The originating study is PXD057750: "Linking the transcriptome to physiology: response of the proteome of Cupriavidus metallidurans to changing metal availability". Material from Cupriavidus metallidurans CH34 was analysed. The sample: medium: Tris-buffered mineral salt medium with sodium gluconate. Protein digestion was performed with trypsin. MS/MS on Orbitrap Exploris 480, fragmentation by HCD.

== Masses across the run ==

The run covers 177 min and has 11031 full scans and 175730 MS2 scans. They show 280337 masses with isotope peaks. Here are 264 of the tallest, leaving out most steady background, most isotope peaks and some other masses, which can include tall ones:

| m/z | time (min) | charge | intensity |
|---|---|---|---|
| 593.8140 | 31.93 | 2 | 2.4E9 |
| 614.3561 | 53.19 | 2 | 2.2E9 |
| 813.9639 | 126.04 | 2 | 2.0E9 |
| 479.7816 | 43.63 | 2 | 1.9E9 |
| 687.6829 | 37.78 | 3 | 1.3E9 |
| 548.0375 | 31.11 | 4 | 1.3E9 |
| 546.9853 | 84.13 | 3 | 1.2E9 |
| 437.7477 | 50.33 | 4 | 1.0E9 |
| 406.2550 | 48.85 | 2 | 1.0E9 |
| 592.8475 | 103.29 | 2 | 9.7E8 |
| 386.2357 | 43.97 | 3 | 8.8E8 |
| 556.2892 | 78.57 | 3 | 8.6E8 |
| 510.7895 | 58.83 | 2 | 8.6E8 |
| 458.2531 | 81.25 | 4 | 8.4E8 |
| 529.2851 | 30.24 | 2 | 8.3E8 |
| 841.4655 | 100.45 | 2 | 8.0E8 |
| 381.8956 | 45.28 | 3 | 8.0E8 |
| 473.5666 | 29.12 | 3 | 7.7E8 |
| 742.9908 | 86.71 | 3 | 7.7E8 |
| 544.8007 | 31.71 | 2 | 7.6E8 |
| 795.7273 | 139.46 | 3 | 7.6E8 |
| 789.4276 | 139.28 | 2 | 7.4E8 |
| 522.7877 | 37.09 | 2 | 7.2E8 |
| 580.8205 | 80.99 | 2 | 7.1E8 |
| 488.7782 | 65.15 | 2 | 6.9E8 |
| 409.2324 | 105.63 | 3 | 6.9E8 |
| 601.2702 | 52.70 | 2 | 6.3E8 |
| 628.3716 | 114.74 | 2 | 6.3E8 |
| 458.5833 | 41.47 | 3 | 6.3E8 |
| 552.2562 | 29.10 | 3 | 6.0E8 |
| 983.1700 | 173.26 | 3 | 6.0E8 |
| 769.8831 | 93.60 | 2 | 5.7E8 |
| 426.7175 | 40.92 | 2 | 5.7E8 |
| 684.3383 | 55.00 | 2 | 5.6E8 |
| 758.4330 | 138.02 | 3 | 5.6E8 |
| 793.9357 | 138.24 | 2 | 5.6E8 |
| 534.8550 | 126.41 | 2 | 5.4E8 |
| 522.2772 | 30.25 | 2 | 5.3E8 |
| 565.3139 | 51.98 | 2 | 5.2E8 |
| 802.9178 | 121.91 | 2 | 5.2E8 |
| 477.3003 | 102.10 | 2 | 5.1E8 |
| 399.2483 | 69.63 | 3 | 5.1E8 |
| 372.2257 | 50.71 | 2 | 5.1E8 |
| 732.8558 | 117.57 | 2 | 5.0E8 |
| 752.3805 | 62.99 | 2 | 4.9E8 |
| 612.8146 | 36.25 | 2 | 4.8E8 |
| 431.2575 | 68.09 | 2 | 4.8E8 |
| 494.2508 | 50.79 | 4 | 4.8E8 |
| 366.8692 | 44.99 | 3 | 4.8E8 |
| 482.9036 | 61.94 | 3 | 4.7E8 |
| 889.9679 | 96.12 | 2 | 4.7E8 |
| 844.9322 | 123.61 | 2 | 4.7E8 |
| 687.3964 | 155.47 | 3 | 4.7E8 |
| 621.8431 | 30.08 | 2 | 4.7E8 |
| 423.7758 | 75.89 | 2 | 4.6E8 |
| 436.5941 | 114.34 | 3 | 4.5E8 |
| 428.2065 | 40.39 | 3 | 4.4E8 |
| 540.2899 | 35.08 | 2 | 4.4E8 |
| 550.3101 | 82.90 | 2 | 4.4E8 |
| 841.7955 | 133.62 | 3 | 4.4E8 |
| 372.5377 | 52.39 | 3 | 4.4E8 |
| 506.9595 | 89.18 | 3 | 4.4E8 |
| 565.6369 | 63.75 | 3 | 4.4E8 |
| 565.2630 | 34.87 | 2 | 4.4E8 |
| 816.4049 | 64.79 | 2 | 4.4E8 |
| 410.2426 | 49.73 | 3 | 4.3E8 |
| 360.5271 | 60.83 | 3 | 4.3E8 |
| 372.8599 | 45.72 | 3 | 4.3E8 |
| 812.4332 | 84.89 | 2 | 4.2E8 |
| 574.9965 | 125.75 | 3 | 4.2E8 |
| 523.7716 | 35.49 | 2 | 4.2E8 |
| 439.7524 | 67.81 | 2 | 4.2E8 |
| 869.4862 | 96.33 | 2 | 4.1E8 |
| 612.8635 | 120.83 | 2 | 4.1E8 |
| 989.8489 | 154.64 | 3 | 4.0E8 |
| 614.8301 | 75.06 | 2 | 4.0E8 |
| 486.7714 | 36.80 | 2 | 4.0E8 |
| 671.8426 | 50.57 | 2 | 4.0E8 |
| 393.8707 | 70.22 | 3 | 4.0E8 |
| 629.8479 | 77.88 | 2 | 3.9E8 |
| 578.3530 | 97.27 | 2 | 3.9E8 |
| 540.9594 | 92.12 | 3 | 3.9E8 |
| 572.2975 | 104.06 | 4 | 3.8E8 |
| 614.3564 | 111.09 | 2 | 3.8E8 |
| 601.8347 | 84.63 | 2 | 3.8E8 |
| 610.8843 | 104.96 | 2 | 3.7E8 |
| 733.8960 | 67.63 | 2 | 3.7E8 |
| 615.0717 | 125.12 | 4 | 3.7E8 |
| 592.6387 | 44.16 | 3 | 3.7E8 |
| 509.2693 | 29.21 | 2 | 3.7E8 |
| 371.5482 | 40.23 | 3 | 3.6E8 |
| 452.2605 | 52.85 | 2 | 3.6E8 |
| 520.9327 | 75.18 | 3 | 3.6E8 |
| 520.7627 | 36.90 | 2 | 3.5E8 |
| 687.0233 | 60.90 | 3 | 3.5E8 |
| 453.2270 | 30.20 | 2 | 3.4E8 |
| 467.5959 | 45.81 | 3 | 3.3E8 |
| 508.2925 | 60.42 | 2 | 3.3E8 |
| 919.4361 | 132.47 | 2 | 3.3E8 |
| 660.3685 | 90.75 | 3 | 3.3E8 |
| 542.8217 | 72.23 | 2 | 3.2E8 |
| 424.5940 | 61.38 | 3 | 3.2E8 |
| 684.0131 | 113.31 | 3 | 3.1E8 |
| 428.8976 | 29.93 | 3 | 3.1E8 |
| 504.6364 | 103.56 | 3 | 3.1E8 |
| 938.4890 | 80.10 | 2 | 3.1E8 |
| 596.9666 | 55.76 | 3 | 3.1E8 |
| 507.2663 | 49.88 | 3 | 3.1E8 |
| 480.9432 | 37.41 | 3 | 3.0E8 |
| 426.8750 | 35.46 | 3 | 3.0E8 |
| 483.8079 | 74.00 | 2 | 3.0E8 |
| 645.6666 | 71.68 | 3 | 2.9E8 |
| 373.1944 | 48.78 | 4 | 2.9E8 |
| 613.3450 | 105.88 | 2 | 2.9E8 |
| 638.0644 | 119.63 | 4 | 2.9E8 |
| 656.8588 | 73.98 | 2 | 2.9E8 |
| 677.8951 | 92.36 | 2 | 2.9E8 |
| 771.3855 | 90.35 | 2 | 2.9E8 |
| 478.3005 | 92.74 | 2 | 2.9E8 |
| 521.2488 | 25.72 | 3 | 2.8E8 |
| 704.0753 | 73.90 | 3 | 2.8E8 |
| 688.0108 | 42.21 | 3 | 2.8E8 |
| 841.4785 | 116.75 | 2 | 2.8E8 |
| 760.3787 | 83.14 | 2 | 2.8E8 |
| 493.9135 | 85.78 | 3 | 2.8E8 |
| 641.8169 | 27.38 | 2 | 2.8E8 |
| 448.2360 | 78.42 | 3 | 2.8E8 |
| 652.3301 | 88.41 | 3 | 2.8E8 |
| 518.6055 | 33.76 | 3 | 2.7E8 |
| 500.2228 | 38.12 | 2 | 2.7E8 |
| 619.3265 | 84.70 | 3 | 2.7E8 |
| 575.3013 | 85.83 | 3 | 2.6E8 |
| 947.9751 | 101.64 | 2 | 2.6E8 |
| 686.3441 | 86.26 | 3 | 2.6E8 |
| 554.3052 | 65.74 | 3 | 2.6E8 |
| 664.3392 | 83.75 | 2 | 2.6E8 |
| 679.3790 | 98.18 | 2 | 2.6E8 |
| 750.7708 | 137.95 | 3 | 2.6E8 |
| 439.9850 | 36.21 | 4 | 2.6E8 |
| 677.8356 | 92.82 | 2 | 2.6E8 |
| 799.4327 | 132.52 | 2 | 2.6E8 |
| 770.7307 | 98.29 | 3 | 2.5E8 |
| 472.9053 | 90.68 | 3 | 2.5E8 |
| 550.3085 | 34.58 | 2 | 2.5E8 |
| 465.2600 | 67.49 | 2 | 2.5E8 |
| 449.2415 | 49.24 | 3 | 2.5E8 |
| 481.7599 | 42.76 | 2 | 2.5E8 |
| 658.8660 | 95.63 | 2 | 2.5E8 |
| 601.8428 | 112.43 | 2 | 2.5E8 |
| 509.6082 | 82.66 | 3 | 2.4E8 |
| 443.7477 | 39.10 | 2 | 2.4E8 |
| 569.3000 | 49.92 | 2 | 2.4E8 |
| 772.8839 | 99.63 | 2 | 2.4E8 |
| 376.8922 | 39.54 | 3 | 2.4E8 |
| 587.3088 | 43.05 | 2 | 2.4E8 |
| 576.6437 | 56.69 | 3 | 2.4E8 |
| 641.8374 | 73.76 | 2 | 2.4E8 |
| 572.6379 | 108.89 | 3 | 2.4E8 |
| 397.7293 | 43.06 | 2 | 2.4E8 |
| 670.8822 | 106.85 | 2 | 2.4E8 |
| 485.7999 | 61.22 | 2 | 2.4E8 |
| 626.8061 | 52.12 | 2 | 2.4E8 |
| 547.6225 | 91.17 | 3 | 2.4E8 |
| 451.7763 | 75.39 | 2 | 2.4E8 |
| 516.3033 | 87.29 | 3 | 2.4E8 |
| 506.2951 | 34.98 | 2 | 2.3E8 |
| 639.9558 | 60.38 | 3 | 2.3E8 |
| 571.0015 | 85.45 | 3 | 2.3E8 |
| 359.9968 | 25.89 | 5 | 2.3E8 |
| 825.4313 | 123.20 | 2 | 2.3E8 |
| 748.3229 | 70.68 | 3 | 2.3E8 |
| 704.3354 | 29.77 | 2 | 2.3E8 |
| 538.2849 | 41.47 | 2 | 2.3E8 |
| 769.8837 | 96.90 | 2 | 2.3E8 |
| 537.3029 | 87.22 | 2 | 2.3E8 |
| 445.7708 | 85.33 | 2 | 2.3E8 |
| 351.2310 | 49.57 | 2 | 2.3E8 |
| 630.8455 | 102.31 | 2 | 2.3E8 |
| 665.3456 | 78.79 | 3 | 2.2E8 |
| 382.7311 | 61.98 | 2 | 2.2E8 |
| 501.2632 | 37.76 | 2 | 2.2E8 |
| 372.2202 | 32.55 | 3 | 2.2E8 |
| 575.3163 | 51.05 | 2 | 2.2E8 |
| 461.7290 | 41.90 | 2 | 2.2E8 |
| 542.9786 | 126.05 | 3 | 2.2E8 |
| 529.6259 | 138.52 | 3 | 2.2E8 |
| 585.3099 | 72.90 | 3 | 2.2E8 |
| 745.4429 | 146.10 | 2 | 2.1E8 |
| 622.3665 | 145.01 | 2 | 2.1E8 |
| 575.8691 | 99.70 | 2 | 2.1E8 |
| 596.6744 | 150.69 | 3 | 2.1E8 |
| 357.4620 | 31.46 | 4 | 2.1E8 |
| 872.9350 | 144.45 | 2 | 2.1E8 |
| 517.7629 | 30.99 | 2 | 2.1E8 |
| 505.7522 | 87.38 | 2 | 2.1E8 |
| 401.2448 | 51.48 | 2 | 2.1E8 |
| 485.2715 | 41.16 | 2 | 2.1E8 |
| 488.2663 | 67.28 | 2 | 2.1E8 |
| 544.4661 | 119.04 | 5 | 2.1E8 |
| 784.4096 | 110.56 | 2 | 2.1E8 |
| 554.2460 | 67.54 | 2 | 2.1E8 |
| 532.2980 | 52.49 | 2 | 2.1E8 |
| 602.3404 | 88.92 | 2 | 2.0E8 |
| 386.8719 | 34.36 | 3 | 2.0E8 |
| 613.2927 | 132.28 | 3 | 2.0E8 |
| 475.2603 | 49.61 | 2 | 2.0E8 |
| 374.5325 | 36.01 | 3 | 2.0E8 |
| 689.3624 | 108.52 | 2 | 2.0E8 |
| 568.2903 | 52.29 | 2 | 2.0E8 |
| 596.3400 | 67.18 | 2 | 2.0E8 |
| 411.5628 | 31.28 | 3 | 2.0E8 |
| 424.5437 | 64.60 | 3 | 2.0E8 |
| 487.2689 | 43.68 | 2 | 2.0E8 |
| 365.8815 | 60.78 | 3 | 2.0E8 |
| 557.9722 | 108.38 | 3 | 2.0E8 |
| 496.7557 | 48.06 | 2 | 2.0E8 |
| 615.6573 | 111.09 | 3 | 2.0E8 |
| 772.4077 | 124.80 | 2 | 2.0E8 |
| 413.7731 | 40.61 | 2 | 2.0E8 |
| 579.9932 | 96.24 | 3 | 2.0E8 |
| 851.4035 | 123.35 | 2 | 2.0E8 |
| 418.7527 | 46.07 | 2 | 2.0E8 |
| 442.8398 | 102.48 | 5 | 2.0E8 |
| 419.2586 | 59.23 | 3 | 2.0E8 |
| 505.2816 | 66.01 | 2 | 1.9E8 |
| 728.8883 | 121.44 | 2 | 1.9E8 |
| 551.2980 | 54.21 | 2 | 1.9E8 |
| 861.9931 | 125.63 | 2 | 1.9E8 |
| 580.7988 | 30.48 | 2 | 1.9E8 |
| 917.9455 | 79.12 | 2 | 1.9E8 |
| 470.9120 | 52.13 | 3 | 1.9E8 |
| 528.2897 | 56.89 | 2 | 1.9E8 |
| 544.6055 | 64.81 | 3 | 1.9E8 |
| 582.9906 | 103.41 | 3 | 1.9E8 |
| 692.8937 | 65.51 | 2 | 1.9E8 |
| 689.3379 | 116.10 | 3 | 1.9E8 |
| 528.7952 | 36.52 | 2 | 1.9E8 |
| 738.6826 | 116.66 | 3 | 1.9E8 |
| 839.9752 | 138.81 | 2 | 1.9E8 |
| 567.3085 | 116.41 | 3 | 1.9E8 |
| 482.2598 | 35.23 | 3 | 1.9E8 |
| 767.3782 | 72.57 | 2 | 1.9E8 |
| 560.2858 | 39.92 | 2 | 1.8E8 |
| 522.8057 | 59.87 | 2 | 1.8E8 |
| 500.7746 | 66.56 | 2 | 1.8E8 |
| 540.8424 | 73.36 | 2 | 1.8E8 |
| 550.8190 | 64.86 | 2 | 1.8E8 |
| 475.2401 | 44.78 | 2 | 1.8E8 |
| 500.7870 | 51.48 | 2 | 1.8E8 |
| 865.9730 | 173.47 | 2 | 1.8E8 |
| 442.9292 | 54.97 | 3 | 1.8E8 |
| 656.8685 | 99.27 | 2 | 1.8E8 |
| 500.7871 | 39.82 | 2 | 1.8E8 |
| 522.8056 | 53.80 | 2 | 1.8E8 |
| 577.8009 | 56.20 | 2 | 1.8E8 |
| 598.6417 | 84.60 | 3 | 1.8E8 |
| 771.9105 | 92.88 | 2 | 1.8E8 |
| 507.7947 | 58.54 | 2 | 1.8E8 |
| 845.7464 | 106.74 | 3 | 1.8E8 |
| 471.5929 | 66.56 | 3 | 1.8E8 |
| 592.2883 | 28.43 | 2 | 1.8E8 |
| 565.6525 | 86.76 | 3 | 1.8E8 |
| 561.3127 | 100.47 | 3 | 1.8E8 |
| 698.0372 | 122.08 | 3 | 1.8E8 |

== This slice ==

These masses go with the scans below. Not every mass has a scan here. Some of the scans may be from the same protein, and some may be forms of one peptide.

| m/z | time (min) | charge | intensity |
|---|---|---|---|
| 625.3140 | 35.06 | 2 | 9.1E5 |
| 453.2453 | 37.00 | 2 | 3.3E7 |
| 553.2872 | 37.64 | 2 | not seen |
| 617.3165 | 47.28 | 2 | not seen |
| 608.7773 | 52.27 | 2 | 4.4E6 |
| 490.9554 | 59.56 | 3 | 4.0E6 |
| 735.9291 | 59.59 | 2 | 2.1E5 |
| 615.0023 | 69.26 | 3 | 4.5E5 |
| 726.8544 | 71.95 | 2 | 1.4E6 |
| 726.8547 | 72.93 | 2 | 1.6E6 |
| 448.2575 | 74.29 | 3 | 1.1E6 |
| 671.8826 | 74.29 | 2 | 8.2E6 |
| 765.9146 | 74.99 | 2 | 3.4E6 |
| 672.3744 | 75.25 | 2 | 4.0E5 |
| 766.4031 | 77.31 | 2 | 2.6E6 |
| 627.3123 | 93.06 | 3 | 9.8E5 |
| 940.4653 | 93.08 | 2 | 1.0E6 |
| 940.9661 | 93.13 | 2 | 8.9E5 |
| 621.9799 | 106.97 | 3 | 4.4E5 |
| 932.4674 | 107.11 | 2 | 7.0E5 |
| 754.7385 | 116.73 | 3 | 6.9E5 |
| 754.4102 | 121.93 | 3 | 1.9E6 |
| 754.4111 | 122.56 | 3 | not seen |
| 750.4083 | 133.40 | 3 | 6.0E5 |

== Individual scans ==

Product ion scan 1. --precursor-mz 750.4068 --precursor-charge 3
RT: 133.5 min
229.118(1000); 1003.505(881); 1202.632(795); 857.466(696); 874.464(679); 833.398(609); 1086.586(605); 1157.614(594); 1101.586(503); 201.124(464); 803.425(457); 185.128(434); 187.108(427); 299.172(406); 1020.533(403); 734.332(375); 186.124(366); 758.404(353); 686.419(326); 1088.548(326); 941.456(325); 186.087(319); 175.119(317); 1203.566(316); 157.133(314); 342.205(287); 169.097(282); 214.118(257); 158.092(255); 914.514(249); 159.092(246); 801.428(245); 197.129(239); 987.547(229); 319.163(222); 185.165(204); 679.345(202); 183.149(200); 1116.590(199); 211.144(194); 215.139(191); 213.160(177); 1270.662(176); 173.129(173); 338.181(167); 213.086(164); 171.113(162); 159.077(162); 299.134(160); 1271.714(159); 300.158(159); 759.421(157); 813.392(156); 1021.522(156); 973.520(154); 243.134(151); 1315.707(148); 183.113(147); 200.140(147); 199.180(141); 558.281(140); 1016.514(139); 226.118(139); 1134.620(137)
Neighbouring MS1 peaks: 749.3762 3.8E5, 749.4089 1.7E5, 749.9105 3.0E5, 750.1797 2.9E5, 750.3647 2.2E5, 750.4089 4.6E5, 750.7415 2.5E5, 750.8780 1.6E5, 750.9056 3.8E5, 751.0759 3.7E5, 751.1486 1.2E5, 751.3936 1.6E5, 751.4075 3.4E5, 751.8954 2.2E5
Peptide: VTTDK(cam)GVVYLLGIVTNAEGDK
Certainty: 40%
Protein: BON domain-containing protein (Rmet_3428, Q1LHS6), if the peptide is right
What each peak is: a2 = 173.129, b2-18 = 183.113, b2 = 201.124, y3 = 319.163, y7 = 734.332, b7 = 758.404, y8 = 833.398, b8 = 857.466, y10 = 1003.505, b9 = 1020.533, y11 = 1116.590

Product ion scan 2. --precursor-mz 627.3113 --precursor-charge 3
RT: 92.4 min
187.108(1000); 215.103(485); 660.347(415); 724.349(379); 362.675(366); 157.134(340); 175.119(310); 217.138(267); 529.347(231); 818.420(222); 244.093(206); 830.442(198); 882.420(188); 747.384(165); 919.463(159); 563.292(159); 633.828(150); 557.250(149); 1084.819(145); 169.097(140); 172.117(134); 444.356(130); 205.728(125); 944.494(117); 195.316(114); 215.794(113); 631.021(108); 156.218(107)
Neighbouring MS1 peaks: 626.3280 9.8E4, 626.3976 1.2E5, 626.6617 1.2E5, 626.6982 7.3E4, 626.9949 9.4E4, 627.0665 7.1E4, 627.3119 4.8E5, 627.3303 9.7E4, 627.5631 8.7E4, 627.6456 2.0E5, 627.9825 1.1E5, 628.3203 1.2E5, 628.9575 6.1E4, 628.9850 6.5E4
Peptide: DVVNELQVTASPGFM(ox)TR
Certainty: 90%
Protein: BON domain-containing protein (Rmet_3428, Q1LHS6)
What each peak is: y1 = 175.119, a2 = 187.108, b2 = 215.103, int. NE = 244.093, y6^2 = 362.675, b5 = 557.250, y5-64 = 563.292, y6-64 = 660.347, y6 = 724.349, y8-64 = 818.420, y8 = 882.420, y9-64 = 919.463

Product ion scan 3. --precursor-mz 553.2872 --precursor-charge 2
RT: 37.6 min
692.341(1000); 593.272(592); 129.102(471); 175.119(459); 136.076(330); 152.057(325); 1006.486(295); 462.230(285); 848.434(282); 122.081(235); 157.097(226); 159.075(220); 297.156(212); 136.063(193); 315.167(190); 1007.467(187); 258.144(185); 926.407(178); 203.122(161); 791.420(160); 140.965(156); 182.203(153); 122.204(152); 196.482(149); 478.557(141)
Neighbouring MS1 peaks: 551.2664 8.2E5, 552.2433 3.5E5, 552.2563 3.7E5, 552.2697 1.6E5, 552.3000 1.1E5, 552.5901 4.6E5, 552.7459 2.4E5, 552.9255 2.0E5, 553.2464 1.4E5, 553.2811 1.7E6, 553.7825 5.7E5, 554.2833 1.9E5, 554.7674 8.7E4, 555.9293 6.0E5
Peptide: VGTGVVMATDR
Certainty: 99%
Protein: BON domain-containing protein (Rmet_3428, Q1LHS6)
What each peak is: a2 = 129.102, b2 = 157.097, int. GT = 159.075, y1 = 175.119, b3 = 258.144, b4-18 = 297.156, b4 = 315.167, y4 = 462.230, y5 = 593.272, y6 = 692.341, y8 = 848.434

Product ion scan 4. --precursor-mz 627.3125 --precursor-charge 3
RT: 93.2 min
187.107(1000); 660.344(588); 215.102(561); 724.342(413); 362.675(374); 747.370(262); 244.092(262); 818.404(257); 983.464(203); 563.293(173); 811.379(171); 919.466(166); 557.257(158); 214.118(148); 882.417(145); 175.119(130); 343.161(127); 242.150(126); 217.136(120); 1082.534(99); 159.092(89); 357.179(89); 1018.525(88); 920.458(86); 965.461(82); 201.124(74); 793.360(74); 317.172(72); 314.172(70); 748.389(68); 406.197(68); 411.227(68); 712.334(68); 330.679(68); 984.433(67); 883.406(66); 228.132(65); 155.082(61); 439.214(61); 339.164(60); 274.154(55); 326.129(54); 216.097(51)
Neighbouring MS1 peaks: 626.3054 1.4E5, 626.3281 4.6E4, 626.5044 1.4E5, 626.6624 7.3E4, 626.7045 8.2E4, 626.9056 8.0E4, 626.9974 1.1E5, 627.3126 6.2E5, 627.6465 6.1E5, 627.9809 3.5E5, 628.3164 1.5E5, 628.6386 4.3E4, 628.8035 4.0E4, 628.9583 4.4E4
The same precursor as scan 2. Shared peaks include scan 2's b2, b5, y1, y6, y6^2 and y8.
Peptide: DVVNELQVTASPGFM(ox)TR
Certainty: 99%
Protein: BON domain-containing protein (Rmet_3428, Q1LHS6)
What each peak is: int. PG = 155.082, y1 = 175.119, a2 = 187.107, int. VT = 201.124, int. VN = 214.118, b2 = 215.102, int. NE-28 = 216.097, int. LQ = 242.150, int. NE = 244.092, b3 = 314.172, y6-64^2 = 330.679, int. VNE = 343.161, int. NEL = 357.179, y6^2 = 362.675, y7^2 = 406.197, b5 = 557.257, y5-64 = 563.293, y6-64 = 660.344, y6 = 724.342, y7 = 811.379, y8 = 882.417, y9-64 = 919.466, y9-18 = 965.461, y9 = 983.464, y10 = 1082.534

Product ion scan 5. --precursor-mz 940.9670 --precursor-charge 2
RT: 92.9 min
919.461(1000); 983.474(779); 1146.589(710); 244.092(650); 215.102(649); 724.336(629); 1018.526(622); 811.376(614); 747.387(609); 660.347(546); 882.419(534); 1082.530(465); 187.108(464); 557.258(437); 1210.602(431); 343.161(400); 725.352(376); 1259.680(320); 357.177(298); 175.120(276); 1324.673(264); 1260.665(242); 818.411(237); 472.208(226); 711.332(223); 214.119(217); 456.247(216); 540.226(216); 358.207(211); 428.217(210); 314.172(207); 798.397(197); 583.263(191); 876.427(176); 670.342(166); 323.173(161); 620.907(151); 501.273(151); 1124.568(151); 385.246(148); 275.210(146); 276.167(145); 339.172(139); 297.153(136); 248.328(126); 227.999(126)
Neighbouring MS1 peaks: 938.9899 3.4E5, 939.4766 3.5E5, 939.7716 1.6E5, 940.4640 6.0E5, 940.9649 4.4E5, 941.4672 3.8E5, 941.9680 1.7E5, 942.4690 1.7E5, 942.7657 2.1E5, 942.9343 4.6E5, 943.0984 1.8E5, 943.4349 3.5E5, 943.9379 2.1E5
Peptide: DVVNELQVTASPGFM(ox)TR picked at isotope +1
Certainty: 70%
Alternatives: DVVNELQVTASP(ox)GFMTR picked at isotope +1 (25%)
Protein: BON domain-containing protein (Rmet_3428, Q1LHS6)
What each peak is (first sequence): y1 = 175.120, a2 = 187.108, int. VN = 214.119, b2 = 215.102, int. NE = 244.092, y2 = 276.167, b3 = 314.172, int. VNE = 343.161, int. NEL = 357.177, b4 = 428.217, int. VNEL = 456.247, b5-17 = 540.226, b5 = 557.258, y6-64 = 660.347, b6 = 670.342, y6 = 724.336, b7 = 798.397, y7 = 811.376, y8-64 = 818.411, y8 = 882.419, y9-64 = 919.461, y9 = 983.474, y10 = 1082.530, y11-64 = 1146.589, y11 = 1210.602, y12-64 = 1259.680

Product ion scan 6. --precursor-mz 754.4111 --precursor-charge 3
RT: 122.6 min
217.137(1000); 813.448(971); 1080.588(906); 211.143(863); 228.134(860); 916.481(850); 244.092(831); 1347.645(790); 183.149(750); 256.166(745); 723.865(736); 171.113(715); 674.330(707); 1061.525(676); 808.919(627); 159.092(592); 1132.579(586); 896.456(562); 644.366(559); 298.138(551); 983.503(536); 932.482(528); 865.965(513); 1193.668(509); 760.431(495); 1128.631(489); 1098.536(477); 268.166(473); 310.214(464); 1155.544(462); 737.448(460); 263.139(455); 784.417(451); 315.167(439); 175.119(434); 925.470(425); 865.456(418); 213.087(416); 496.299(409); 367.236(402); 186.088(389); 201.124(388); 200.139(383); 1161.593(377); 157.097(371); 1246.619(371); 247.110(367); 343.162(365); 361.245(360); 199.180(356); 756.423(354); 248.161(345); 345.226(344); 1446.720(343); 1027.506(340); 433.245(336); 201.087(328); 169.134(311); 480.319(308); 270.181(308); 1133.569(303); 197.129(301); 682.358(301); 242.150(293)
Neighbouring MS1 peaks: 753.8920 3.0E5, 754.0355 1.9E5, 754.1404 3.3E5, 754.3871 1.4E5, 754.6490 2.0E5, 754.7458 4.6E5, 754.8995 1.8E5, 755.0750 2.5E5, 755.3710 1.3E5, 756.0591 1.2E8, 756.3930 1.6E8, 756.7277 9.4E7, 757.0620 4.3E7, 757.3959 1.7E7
Peptide: GVVYLLGIVTNAEGDKATDVAR
Certainty: 99%
Protein: BON domain-containing protein (Rmet_3428, Q1LHS6)
What each peak is: b2 = 157.097, y1 = 175.119, b3 = 256.166, int. GIV = 270.181, int. VTN = 315.167, y3 = 345.226, y13^2 = 674.330, y14^2 = 723.865, y7 = 760.431, y16^2 = 808.919, y17^2 = 865.456, y17^2 isotope = 865.965, y9 = 932.482, y10 = 1061.525, y12 = 1246.619, y13 = 1347.645, y14 = 1446.720

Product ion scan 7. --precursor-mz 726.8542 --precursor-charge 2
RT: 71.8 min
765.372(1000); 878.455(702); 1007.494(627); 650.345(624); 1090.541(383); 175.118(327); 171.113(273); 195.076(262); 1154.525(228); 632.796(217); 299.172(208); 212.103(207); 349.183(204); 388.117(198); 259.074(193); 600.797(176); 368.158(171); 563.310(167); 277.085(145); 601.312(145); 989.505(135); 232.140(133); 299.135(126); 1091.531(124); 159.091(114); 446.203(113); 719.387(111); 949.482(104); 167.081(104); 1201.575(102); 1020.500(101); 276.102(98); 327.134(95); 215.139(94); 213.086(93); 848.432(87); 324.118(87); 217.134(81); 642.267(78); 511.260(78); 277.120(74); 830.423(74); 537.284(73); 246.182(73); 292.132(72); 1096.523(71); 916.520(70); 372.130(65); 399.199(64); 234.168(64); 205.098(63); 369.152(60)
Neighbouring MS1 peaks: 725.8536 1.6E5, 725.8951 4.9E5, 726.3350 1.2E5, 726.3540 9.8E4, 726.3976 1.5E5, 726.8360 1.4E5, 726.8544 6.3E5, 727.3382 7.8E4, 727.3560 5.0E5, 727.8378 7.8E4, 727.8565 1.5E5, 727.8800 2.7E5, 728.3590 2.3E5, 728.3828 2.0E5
Peptide: GLQM(ox)EIDSTLSSR
Certainty: 99%
Protein: BON domain-containing protein (Rmet_3428, Q1LHS6)
What each peak is: b2 = 171.113, y1 = 175.118, int. TL = 215.139, int. M(ox)E-18 = 259.074, int. QM(ox) = 276.102, int. M(ox)E = 277.085, b3 = 299.172, y3 = 349.183, b4 = 446.203, y5 = 563.310, y11-18^2 = 632.796, y6 = 650.345, y7 = 765.372, y8 = 878.455, y9-18 = 989.505, y9 = 1007.494, y10-64 = 1090.541, y10 = 1154.525

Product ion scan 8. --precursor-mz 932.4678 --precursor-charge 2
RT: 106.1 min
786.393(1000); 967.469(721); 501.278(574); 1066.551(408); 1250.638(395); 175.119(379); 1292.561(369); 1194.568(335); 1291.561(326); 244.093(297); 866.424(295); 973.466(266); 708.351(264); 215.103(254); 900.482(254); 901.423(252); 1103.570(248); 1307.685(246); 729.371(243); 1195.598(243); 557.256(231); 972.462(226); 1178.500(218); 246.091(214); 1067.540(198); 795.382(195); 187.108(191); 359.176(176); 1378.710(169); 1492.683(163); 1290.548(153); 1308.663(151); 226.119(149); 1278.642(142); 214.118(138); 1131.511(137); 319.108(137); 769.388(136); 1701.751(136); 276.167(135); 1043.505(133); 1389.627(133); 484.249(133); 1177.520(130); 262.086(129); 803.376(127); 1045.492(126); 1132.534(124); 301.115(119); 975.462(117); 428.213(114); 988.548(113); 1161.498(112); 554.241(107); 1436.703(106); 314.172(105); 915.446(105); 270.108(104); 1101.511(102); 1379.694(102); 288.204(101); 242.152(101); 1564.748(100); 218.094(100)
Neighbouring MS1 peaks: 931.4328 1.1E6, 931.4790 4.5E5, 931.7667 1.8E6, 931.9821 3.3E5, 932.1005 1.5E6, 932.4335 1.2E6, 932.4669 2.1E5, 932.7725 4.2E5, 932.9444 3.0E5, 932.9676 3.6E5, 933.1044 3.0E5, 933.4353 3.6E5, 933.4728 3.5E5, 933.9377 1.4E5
Relative to scan 2, the neutral mass is about 15.99 Da lighter. The peaks in common include that scan's b2, b5 and y1. Moved by the same mass: scan 2's y6 to 708.351, y8 to 866.424.
Peptide: DVVNELQVTASPGFMTR
Certainty: 99%
Protein: BON domain-containing protein (Rmet_3428, Q1LHS6)
What each peak is: y1 = 175.119, a2 = 187.108, b2 = 215.103, y2 = 276.167, b3 = 314.172, b4 = 428.213, b5 = 557.256, y6 = 708.351, y7 = 795.382, y8 = 866.424, y9 = 967.469, y12 = 1307.685
Probable second peptide in the scan: NM(ox)ITGAAQMDGAILVC(cam)SAADGPMPQTR/3 at m/z 931.43, with b2 = 262.086, y4 = 501.278, y6 = 729.371, y7 = 786.393, b8 = 803.376, y8 = 901.423, y9 = 972.462, y13 = 1389.627

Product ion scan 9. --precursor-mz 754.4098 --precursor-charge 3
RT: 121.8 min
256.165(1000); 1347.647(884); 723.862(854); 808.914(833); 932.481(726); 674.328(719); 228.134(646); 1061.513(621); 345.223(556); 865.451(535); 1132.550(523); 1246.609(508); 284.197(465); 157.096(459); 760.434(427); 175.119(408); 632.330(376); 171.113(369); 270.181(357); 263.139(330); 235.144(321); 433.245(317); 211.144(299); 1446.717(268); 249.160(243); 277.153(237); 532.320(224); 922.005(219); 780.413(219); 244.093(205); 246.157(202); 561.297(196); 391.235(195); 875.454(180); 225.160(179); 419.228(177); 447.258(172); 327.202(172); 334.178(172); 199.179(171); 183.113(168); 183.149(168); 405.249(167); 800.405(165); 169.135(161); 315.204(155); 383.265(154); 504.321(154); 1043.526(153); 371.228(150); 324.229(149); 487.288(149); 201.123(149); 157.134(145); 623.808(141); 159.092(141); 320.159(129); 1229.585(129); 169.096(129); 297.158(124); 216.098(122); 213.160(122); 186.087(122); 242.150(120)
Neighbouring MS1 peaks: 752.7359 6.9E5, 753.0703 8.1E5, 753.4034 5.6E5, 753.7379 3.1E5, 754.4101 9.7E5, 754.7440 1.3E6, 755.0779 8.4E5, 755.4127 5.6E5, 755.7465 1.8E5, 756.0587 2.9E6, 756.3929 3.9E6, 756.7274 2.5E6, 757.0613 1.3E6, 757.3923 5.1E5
Same precursor as scan 6. Shared peaks include scan 6's y10, y12, y13, y13^2, y14, y14^2, y16^2 and y17^2.
Peptide: GVVYLLGIVTNAEGDKATDVAR
Certainty: 99%
Protein: BON domain-containing protein (Rmet_3428, Q1LHS6)
What each peak is: b2 = 157.096, int. LG = 171.113, y1 = 175.119, int. VT-18 = 183.113, int. NA = 186.087, int. VT = 201.123, int. IV = 213.160, int. TN = 216.098, int. VY-28 = 235.144, y2 = 246.157, int. YL-28 = 249.160, b3 = 256.165, int. VY = 263.139, int. GIV = 270.181, int. YL = 277.153, int. LLG = 284.197, y3 = 345.223, int. GIVT = 371.228, int. LGIV = 383.265, a4 = 391.235, b4 = 419.228, int. YLLG = 447.258, a5 = 504.321, b5 = 532.320, y5 = 561.297, y12^2 = 623.808, y6 = 632.330, y13^2 = 674.328, y14^2 = 723.862, y7 = 760.434, y15^2 = 780.413, y16-17^2 = 800.405, y16^2 = 808.914, y17^2 = 865.451, y8 = 875.454, y18^2 = 922.005, y9 = 932.481, y10-18 = 1043.526, y10 = 1061.513, y11 = 1132.550, y12-17 = 1229.585, y12 = 1246.609, y13 = 1347.647, y14 = 1446.717

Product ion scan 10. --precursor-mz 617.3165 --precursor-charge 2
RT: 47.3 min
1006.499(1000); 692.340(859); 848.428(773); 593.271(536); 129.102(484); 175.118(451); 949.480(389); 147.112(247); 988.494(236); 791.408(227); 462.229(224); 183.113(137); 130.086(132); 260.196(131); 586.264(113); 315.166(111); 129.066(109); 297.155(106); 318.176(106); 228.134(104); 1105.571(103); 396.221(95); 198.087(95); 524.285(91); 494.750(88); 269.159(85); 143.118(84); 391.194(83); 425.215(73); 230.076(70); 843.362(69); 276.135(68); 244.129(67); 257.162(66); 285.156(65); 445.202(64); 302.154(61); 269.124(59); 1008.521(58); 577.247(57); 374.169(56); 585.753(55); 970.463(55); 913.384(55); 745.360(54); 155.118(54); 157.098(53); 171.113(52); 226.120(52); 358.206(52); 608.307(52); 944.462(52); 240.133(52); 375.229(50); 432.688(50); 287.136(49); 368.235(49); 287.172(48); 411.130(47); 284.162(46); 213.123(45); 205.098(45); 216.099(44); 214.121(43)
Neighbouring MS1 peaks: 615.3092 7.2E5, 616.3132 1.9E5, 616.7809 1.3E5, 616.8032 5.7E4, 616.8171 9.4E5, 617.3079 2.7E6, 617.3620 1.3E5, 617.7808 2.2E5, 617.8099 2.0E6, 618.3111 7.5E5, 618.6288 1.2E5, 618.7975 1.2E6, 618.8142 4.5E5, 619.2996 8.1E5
Relative to scan 3, the neutral mass is about 128.06 Da heavier. The peaks in common include that scan's y1, y4, y5, y6 and y8. Moved by the same mass: scan 3's b2 to 285.156 (b4 here).
Peptide: GAVGTGVVMATDR
Certainty: 99%
Protein: BON domain-containing protein (Rmet_3428, Q1LHS6)
What each peak is: b2 = 129.066, int. VG-28 = 129.102, int. AV-28 = 143.118, int. VG = 157.098, int. AV = 171.113, y1 = 175.118, int. GTG-18 = 198.087, int. GTG = 216.099, b3 = 228.134, a4 = 257.162, b4 = 285.156, int. VMA = 302.154, int. VGTG = 315.166, y3-17 = 374.169, y3 = 391.194, b6-18 = 425.215, y4-17 = 445.202, y4 = 462.229, y10-18^2 = 494.750, b7-18 = 524.285, y5 = 593.271, parent-18^2 = 608.307, y6 = 692.340, y7 = 791.408, y8 = 848.428, y9 = 949.480, y10-18 = 988.494, y10 = 1006.499, y11 = 1105.571

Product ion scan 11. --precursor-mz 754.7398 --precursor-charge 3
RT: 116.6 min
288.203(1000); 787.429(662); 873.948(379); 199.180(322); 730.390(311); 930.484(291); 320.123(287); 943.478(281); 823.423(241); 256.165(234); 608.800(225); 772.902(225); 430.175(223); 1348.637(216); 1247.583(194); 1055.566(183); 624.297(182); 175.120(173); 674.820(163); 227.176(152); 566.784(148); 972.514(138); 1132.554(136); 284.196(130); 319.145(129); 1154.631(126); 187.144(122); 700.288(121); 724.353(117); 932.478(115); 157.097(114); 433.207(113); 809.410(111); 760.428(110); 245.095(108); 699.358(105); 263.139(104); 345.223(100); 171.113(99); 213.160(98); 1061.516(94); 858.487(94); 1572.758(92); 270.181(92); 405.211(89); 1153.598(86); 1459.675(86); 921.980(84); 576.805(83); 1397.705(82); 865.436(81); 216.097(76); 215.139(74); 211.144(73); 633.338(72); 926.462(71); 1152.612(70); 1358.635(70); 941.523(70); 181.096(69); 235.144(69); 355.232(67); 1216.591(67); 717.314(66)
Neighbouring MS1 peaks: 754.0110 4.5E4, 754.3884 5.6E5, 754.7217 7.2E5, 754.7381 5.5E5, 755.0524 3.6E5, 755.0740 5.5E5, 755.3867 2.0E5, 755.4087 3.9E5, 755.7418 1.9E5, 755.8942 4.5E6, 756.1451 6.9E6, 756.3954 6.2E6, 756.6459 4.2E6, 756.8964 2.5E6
Relative to scan 6, this peptide measures about 0.99 Da heavier. Recurring here: scan 6's b2, b3, y1, y3, y7, y9 and y10. Moved by the same mass, divided by the ion's charge: scan 6's y12 to 1247.583, y13 to 1348.637, y13^2 to 674.820, y14^2 to 724.353, y16^2 to 809.410.
Peptide: GVVYLLGIVTN(deam)AEGDKATDVAR
Certainty: 99%
Protein: BON domain-containing protein (Rmet_3428, Q1LHS6)
What each peak is: b2 = 157.097, y1 = 175.120, b3 = 256.165, int. GIV = 270.181, int. LLG = 284.196, y3 = 345.223, y11^2 = 566.784, y12^2 = 624.297, y13^2 = 674.820, y14^2 = 724.353, y7 = 760.428, y16^2 = 809.410, y9 = 932.478, y10 = 1061.516, y11 = 1132.554, y12 = 1247.583, y13 = 1348.637

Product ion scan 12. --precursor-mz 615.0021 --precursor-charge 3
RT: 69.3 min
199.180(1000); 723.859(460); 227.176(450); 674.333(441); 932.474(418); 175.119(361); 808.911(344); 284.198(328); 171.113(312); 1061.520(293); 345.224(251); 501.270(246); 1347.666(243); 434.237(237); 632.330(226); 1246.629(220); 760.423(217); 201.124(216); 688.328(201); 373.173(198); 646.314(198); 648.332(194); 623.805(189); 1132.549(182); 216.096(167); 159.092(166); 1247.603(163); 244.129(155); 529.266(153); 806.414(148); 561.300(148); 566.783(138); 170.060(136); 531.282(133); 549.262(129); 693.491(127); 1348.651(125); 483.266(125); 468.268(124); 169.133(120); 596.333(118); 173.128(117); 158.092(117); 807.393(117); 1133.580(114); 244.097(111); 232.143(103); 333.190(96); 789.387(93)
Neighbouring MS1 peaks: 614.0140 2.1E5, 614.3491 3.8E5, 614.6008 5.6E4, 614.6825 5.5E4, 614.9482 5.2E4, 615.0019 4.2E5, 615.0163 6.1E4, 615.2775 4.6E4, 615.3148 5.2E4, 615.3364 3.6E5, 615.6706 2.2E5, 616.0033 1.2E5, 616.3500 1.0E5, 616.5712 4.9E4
Compared with scan 9, the neutral mass is about 418.22 Da lighter. The peaks in common include that scan's y9, y10, y11, y12^2, y13, y13^2, y14^2 and y16^2.
Peptide: LLGIVTNAEGDKATDVAR
Certainty: 99%
Protein: BON domain-containing protein (Rmet_3428, Q1LHS6)
What each peak is: y1-17 = 158.092, int. LG = 171.113, int. VT-28 = 173.128, y1 = 175.119, a2 = 199.180, int. VT = 201.124, int. TN = 216.096, b2 = 227.176, int. DK = 244.129, b3 = 284.198, y3 = 345.224, y5 = 561.300, y11^2 = 566.783, y12^2 = 623.805, y6 = 632.330, y13^2 = 674.333, y14^2 = 723.859, y7 = 760.423, y16^2 = 808.911, y9 = 932.474, y10 = 1061.520, y11 = 1132.549, y13 = 1347.666

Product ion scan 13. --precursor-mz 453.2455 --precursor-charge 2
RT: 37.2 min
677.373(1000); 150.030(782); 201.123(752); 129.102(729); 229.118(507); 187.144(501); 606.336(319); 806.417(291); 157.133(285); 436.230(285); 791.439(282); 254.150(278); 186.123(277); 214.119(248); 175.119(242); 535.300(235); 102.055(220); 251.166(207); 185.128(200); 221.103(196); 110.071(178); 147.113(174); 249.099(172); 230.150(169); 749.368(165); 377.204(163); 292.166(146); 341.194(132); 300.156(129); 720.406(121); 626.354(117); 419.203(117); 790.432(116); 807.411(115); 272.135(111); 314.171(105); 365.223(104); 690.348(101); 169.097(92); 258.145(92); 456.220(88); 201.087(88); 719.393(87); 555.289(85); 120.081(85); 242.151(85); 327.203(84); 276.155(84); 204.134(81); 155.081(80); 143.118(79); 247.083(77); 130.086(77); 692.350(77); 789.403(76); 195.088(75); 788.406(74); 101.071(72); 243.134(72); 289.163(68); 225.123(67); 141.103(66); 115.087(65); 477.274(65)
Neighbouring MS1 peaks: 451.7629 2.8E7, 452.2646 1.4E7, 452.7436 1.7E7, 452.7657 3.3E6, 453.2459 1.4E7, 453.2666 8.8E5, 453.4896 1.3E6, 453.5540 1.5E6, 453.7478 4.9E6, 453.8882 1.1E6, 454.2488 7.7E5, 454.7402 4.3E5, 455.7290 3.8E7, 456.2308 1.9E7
Peptide: VEAAVFNR
Certainty: 99%
Protein: BON domain-containing protein (Rmet_3428, Q1LHS6)
What each peak is: imm(E) = 102.055, imm(F) = 120.081, y1 = 175.119, a2 = 201.123, b2 = 229.118, int. AAV = 242.151, y2-17 = 272.135, y2 = 289.163, b3 = 300.156, y3-17 = 419.203, y3 = 436.230, y4 = 535.300, y5 = 606.336, y6 = 677.373, y7-18 = 788.406, y7-18 isotope = 789.403, y7 = 806.417

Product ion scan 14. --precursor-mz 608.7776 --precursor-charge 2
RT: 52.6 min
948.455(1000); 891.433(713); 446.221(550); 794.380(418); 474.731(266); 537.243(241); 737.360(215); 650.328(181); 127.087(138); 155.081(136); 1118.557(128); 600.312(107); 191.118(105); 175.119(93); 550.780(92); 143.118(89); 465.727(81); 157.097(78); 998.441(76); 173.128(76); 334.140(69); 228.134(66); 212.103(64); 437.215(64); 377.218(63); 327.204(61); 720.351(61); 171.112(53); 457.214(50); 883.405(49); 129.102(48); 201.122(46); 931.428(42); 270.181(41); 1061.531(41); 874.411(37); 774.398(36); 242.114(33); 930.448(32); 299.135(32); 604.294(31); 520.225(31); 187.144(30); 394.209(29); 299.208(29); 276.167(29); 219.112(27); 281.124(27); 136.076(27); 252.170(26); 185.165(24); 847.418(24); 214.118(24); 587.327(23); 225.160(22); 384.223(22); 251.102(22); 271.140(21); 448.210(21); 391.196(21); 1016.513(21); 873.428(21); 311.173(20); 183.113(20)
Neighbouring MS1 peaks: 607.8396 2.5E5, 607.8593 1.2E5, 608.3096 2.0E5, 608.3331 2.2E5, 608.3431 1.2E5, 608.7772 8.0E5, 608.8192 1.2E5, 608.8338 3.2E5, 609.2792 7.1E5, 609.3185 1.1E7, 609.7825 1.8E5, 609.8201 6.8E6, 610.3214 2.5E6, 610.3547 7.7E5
Peptide: AFDYISESER
Certainty: 90%
Protein: BON domain-containing protein (Rmet_3428, Q1LHS6)
What each peak is: imm(Y) = 136.076, y1 = 175.119, a2 = 191.118, b2 = 219.112, b3 = 334.140, y3 = 391.196, y6 = 720.351, y7 = 883.405, y8 = 998.441
Probable second peptide in the scan: VGIGPGSIC(cam)TTR/2 at m/z 609.32, with b2 = 157.097, b3 = 270.181, y2 = 276.167, b4 = 327.204, y4 = 537.243, y5 = 650.328, y6 = 737.360, y7 = 794.380, y8 = 891.433, y9 = 948.455, y11 = 1118.557

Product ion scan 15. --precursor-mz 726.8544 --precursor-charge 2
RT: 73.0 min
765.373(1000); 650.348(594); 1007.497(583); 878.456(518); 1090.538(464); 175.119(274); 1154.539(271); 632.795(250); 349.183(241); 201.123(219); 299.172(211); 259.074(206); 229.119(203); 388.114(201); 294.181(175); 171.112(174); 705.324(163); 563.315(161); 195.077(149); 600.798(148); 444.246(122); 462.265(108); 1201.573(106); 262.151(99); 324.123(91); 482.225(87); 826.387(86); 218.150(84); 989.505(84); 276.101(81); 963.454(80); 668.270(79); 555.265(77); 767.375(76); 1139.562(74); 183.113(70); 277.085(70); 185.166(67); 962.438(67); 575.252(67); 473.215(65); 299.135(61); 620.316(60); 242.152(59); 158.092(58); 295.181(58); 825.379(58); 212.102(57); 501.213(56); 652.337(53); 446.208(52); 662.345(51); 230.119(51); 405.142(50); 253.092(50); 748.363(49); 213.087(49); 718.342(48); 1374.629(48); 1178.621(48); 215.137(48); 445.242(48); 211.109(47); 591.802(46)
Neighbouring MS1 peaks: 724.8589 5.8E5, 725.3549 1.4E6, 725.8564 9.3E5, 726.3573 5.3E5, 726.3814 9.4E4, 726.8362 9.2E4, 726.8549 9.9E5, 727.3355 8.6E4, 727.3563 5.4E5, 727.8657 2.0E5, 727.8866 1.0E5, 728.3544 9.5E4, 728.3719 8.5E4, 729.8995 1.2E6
The same precursor as scan 7. Recurring here: that scan's y1, y3, y5, y6, y7, y8, y9 and y10.
Peptide: GLQM(ox)EIDSTLSSR
Certainty: 99%
Protein: BON domain-containing protein (Rmet_3428, Q1LHS6)
What each peak is: y1-17 = 158.092, b2 = 171.112, y1 = 175.119, int. LS-18 = 183.113, int. LS = 201.123, int. ID = 229.119, int. LQ = 242.152, int. M(ox)E-18 = 259.074, y2 = 262.151, int. QM(ox) = 276.101, int. M(ox)E = 277.085, b3 = 299.172, y3 = 349.183, int. QM(ox)E = 405.142, y4-17 = 445.242, b4 = 446.208, y4 = 462.265, y5 = 563.315, b5 = 575.252, y11-18^2 = 632.795, y6 = 650.348, parent-17^2 = 718.342, y7 = 765.373, y8 = 878.456, y9 = 1007.497, y10-64 = 1090.538, y10 = 1154.539

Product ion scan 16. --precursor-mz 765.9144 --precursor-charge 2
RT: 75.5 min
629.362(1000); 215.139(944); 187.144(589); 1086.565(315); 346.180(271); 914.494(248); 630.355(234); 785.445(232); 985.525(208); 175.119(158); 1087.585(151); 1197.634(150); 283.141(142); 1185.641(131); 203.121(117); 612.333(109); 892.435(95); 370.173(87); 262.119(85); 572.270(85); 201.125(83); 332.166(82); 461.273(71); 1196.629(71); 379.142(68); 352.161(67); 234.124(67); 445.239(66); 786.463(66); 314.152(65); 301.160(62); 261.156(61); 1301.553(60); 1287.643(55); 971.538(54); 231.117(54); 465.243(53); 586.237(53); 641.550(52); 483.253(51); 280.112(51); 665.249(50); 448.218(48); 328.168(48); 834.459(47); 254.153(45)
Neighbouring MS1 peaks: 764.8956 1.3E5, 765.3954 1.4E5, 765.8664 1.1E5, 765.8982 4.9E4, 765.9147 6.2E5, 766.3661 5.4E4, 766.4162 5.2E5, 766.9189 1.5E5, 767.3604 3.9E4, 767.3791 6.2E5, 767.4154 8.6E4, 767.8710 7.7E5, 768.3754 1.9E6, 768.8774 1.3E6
Peptide: TLMVTAEGVPANSIK
Certainty: 99%
Protein: BON domain-containing protein (Rmet_3428, Q1LHS6)
What each peak is: a2 = 187.144, int. VT = 201.125, int. MV-28 = 203.121, b2 = 215.139, int. MV = 231.117, int. PAN = 283.141, int. MVT-18 = 314.152, b3-18 = 328.168, int. MVT = 332.166, b3 = 346.180, int. PANS = 370.173, b4 = 445.239, y4 = 461.273, int. PANSI = 483.253, y6-17 = 612.333, y6 = 629.362, y8 = 785.445, y9 = 914.494, y10 = 985.525, y11 = 1086.565, y12 = 1185.641

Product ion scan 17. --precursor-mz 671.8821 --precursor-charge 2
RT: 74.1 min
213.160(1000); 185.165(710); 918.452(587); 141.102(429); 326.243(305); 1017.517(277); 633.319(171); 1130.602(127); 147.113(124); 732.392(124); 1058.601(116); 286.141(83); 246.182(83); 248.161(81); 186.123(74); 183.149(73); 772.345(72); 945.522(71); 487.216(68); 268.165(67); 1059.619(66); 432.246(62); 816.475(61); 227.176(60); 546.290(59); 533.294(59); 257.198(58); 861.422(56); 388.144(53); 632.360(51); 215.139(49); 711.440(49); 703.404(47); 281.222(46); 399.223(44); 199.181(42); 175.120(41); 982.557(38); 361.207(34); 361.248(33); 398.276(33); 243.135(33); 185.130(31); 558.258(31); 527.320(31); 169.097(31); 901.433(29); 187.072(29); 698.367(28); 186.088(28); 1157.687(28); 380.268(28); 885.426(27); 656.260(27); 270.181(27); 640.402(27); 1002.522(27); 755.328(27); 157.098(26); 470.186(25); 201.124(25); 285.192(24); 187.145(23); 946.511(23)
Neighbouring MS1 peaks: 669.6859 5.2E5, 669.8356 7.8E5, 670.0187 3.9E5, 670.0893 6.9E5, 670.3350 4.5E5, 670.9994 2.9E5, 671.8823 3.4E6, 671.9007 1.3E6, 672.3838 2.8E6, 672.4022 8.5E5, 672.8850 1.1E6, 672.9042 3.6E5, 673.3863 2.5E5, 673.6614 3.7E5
Peptide: VLLVGEVSNADVK
Certainty: 99%
Protein: BON domain-containing protein (Rmet_3428, Q1LHS6)
What each peak is: y1 = 147.113, int. VG = 157.098, a2 = 185.165, int. NA = 186.088, int. GE = 187.072, int. LL-28 = 199.181, b2 = 213.160, int. LL = 227.176, y2 = 246.182, int. LVG = 270.181, int. VGE = 286.141, b3 = 326.243, y3 = 361.207, int. SNAD = 388.144, int. LVGE = 399.223, y4 = 432.246, y5 = 546.290, y6 = 633.319, y7 = 732.392, y8 = 861.422, y9-17 = 901.433, y9 = 918.452, b10 = 982.557, y10 = 1017.517, y11 = 1130.602

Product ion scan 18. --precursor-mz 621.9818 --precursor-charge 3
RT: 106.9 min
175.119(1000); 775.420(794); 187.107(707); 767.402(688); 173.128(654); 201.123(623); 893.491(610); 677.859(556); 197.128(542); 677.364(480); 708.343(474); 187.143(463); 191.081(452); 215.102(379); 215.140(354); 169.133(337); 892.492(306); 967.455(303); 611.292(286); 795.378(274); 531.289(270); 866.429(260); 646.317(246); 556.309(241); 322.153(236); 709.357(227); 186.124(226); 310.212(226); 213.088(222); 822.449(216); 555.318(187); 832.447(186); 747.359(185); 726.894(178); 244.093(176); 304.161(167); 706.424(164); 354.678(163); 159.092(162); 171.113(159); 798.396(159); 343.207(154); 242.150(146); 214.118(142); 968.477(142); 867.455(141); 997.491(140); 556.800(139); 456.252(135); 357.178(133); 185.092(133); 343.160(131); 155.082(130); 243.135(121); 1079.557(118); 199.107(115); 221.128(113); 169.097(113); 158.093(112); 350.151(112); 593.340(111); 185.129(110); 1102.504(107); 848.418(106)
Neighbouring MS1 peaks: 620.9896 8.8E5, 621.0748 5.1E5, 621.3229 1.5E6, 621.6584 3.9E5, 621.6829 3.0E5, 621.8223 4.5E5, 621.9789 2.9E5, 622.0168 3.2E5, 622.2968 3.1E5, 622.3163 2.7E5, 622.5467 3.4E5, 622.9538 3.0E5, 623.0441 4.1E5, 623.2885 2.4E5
The same neutral mass as scan 8, at another charge. Shared peaks include that scan's b2, y1, y6, y7, y8 and y9.
Peptide: DVVNELQVTASPGFMTR
Certainty: 99%
Protein: BON domain-containing protein (Rmet_3428, Q1LHS6)
What each peak is: y1-17 = 158.093, y1 = 175.119, a2 = 187.107, b2 = 215.102, int. VNE = 343.160, y6^2 = 354.678, int. NEL = 357.178, y5 = 611.292, y6 = 708.343, y7 = 795.378, b7 = 798.396, y8-18 = 848.418, y8 = 866.429, y9 = 967.455

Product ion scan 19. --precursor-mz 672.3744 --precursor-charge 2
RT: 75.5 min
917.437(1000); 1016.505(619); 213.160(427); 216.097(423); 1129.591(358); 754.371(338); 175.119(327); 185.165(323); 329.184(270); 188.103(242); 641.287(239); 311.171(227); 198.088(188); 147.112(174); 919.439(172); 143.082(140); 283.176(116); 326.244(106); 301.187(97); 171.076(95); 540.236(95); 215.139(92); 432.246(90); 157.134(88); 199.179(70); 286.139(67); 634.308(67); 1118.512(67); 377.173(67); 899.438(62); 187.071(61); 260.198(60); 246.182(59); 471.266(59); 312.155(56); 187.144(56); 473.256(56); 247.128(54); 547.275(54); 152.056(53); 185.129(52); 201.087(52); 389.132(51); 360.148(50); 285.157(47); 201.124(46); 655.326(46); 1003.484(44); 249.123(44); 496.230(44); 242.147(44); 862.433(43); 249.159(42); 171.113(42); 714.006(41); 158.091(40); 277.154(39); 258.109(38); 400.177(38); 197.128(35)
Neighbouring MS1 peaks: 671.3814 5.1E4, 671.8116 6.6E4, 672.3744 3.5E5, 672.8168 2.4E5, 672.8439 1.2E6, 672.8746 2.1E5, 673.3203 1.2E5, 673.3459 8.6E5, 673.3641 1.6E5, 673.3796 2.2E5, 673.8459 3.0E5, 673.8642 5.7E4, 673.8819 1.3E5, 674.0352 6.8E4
Relative to scan 17, the neutral mass is about 0.98 Da heavier. Shared peaks include scan 17's b2, b3, y1, y2 and y4. Moved by the same mass: that scan's y5 to 547.275, y6 to 634.308, y9 to 919.439.
Peptide: VLLVGEVSN(deam)ADVK
Certainty: 99%
Protein: BON domain-containing protein (Rmet_3428, Q1LHS6)
What each peak is: y1 = 147.112, a2 = 185.165, b2 = 213.160, y2 = 246.182, b3 = 326.244, y4 = 432.246, y5 = 547.275, y6 = 634.308, y9 = 919.439

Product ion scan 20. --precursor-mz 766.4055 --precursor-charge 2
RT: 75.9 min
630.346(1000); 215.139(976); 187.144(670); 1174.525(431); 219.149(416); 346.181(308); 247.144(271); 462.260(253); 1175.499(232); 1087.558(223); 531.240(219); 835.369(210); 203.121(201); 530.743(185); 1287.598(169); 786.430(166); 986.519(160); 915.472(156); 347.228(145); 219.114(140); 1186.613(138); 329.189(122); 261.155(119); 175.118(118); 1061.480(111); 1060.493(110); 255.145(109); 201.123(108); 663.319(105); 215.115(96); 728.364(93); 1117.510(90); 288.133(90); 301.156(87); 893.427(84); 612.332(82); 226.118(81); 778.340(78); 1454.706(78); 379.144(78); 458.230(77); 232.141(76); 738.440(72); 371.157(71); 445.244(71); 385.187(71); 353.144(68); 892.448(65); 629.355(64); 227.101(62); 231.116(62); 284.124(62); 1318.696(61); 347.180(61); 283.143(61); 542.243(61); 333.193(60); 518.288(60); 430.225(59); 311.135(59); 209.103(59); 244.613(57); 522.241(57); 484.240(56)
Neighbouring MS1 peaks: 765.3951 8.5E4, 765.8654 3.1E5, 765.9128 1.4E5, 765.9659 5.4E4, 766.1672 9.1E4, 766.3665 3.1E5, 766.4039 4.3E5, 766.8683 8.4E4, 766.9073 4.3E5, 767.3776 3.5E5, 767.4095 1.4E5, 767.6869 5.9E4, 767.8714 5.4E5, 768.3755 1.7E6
Relative to scan 16, the neutral mass is about 0.98 Da heavier. Recurring here: that scan's b2, b3 and b4. Moved by the same mass: scan 16's y4 to 462.260, y6 to 630.346, y8 to 786.430, y9 to 915.472, y10 to 986.519.
Peptide: TLMVTAEGVPAN(deam)SIK
Certainty: 99%
Protein: BON domain-containing protein (Rmet_3428, Q1LHS6)
What each peak is: a2 = 187.144, int. VT = 201.123, int. MV-28 = 203.121, b2 = 215.139, int. MV = 231.116, int. PAN(deam) = 284.124, b3 = 346.181, y3 = 347.228, int. PAN(deam)S = 371.157, b4 = 445.244, y4 = 462.260, int. PAN(deam)SI = 484.240, y6-18 = 612.332, y6 = 630.346, b7-18 = 728.364, y8 = 786.430, y9 = 915.472, y10 = 986.519, y11 = 1087.558, y12 = 1186.613

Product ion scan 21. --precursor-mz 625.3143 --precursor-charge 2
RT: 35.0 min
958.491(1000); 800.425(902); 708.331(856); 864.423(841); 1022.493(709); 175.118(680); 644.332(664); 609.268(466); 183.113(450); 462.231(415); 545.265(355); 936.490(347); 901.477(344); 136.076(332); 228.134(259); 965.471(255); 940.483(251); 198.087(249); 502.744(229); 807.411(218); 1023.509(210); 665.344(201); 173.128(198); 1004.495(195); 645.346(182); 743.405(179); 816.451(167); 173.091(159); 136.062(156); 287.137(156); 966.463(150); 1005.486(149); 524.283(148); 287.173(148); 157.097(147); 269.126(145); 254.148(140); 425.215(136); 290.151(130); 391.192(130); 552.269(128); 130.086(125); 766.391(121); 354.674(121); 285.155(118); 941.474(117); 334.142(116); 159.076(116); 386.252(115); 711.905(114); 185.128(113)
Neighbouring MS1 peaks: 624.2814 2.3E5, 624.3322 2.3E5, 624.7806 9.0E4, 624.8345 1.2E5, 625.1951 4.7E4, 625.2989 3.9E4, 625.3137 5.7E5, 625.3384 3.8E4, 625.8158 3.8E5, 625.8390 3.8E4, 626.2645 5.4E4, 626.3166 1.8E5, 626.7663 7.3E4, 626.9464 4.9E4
Against scan 10, the neutral mass is about 16.00 Da heavier. The peaks in common include that scan's b3, b4, y1, y3 and y4. Moved by the same mass: that scan's y5 to 609.268, y6 to 708.331, y7 to 807.411, y8 to 864.423, y9 to 965.471.
Peptide: GAVGTGVVM(ox)ATDR
Certainty: 99%
Protein: BON domain-containing protein (Rmet_3428, Q1LHS6)
What each peak is: int. VG = 157.097, int. GT = 159.076, int. AT = 173.091, y1 = 175.118, b3 = 228.134, b4 = 285.155, y2 = 290.151, y6^2 = 354.674, y3 = 391.192, b6-18 = 425.215, y4 = 462.231, y10-18^2 = 502.744, b7-18 = 524.283, y5-64 = 545.265, y11-18^2 = 552.269, y5 = 609.268, y6-64 = 644.332, y6 = 708.331, y7-64 = 743.405, y8-64 = 800.425, y7 = 807.411, y8 = 864.423, y9-64 = 901.477, y10-64 = 958.491, y9 = 965.471, y10-18 = 1004.495, y10-17 = 1005.486, y10 = 1022.493

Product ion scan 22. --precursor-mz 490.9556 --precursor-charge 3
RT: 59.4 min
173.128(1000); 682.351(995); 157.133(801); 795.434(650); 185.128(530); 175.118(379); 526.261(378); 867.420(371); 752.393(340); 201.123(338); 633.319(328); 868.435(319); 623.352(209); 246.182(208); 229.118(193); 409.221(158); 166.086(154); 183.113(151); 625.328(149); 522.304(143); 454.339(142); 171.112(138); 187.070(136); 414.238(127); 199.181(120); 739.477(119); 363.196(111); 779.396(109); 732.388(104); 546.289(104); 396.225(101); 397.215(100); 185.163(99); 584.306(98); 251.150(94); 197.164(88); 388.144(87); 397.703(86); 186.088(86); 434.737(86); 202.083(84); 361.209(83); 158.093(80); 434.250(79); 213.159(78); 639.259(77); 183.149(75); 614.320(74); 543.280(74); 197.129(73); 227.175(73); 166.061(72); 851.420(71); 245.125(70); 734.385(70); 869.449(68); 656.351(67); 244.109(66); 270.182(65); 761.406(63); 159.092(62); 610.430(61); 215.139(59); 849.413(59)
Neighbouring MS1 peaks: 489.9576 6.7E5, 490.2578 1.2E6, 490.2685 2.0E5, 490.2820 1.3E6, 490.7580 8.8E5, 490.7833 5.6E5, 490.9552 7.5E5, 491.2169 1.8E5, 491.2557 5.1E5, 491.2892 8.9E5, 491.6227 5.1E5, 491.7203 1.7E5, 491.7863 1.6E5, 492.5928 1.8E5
Compared with scan 17, the neutral mass is about 128.10 Da heavier. Shared peaks include scan 17's y2, y3, y5, y6 and y7. Shifted by that mass: scan 17's b3 to 454.339 (b4 here).
Peptide: KVLLVGEVSNADVK
Certainty: 90%
Protein: BON domain-containing protein (Rmet_3428, Q1LHS6)
What each peak is: y2 = 246.182, y3 = 361.209, y4-18 = 414.238, b4 = 454.339, y5 = 546.289, b6 = 610.430, y6 = 633.319, y7 = 732.388, b7 = 739.477
Probable second peptide in the scan: ALLGVYTSR/2 at m/z 490.28, with y1 = 175.118, b2 = 185.128, y3 = 363.196, y4 = 526.261, y5 = 625.328, y6 = 682.351, y7 = 795.434

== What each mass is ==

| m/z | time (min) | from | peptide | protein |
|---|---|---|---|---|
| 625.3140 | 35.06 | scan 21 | GAVGTGVVM(ox)ATDR | BON domain-containing protein (Q1LHS6) |
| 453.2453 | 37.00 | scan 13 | VEAAVFNR | BON domain-containing protein (Q1LHS6) |
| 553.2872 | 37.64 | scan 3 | VGTGVVMATDR | BON domain-containing protein (Q1LHS6) |
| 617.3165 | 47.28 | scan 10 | GAVGTGVVMATDR | BON domain-containing protein (Q1LHS6) |
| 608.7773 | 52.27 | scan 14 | AFDYISESER | BON domain-containing protein (Q1LHS6) |
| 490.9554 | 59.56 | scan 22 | KVLLVGEVSNADVK | BON domain-containing protein (Q1LHS6) |
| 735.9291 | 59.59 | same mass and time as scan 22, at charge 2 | KVLLVGEVSNADVK | BON domain-containing protein (Q1LHS6) |
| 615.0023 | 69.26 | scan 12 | LLGIVTNAEGDKATDVAR | BON domain-containing protein (Q1LHS6) |
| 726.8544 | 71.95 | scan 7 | GLQM(ox)EIDSTLSSR | BON domain-containing protein (Q1LHS6) |
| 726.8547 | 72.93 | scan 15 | GLQM(ox)EIDSTLSSR | BON domain-containing protein (Q1LHS6) |
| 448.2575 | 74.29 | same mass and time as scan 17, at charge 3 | VLLVGEVSNADVK | BON domain-containing protein (Q1LHS6) |
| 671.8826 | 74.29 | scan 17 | VLLVGEVSNADVK | BON domain-containing protein (Q1LHS6) |
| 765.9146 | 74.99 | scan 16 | TLMVTAEGVPANSIK | BON domain-containing protein (Q1LHS6) |
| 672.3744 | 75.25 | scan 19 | VLLVGEVSN(deam)ADVK | BON domain-containing protein (Q1LHS6) |
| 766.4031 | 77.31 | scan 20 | TLMVTAEGVPAN(deam)SIK | BON domain-containing protein (Q1LHS6) |
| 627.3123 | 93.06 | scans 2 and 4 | DVVNELQVTASPGFM(ox)TR | BON domain-containing protein (Q1LHS6) |
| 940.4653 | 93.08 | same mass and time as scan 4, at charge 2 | DVVNELQVTASPGFM(ox)TR | BON domain-containing protein (Q1LHS6) |
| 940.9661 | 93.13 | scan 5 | DVVNELQVTASPGFM(ox)TR picked at isotope +1 (site uncertain) | BON domain-containing protein (Q1LHS6) |
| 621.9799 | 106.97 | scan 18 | DVVNELQVTASPGFMTR | BON domain-containing protein (Q1LHS6) |
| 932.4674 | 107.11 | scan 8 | DVVNELQVTASPGFMTR | BON domain-containing protein (Q1LHS6) |
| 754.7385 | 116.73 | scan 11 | GVVYLLGIVTN(deam)AEGDKATDVAR | BON domain-containing protein (Q1LHS6) |
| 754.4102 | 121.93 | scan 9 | GVVYLLGIVTNAEGDKATDVAR | BON domain-containing protein (Q1LHS6) |
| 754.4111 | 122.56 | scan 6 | GVVYLLGIVTNAEGDKATDVAR | BON domain-containing protein (Q1LHS6) |
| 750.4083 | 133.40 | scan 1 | VTTDK(cam)GVVYLLGIVTNAEGDK (only a guess) | BON domain-containing protein (Q1LHS6), if the peptide is right |

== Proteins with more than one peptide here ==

- Scans 2, 3, 4, 5, 6, 7, 8, 9, 10, 11, 12, 13, 14, 15, 16, 17, 18, 19, 20, 21 and 22: 11 peptides of BON domain-containing protein (Rmet_3428, Q1LHS6). These scans cover residues 43-55, 66-78, 86-107, 122-138, 150-164, 170-191 and 202-211 of its 284 residues. Scan 1 may belong here too.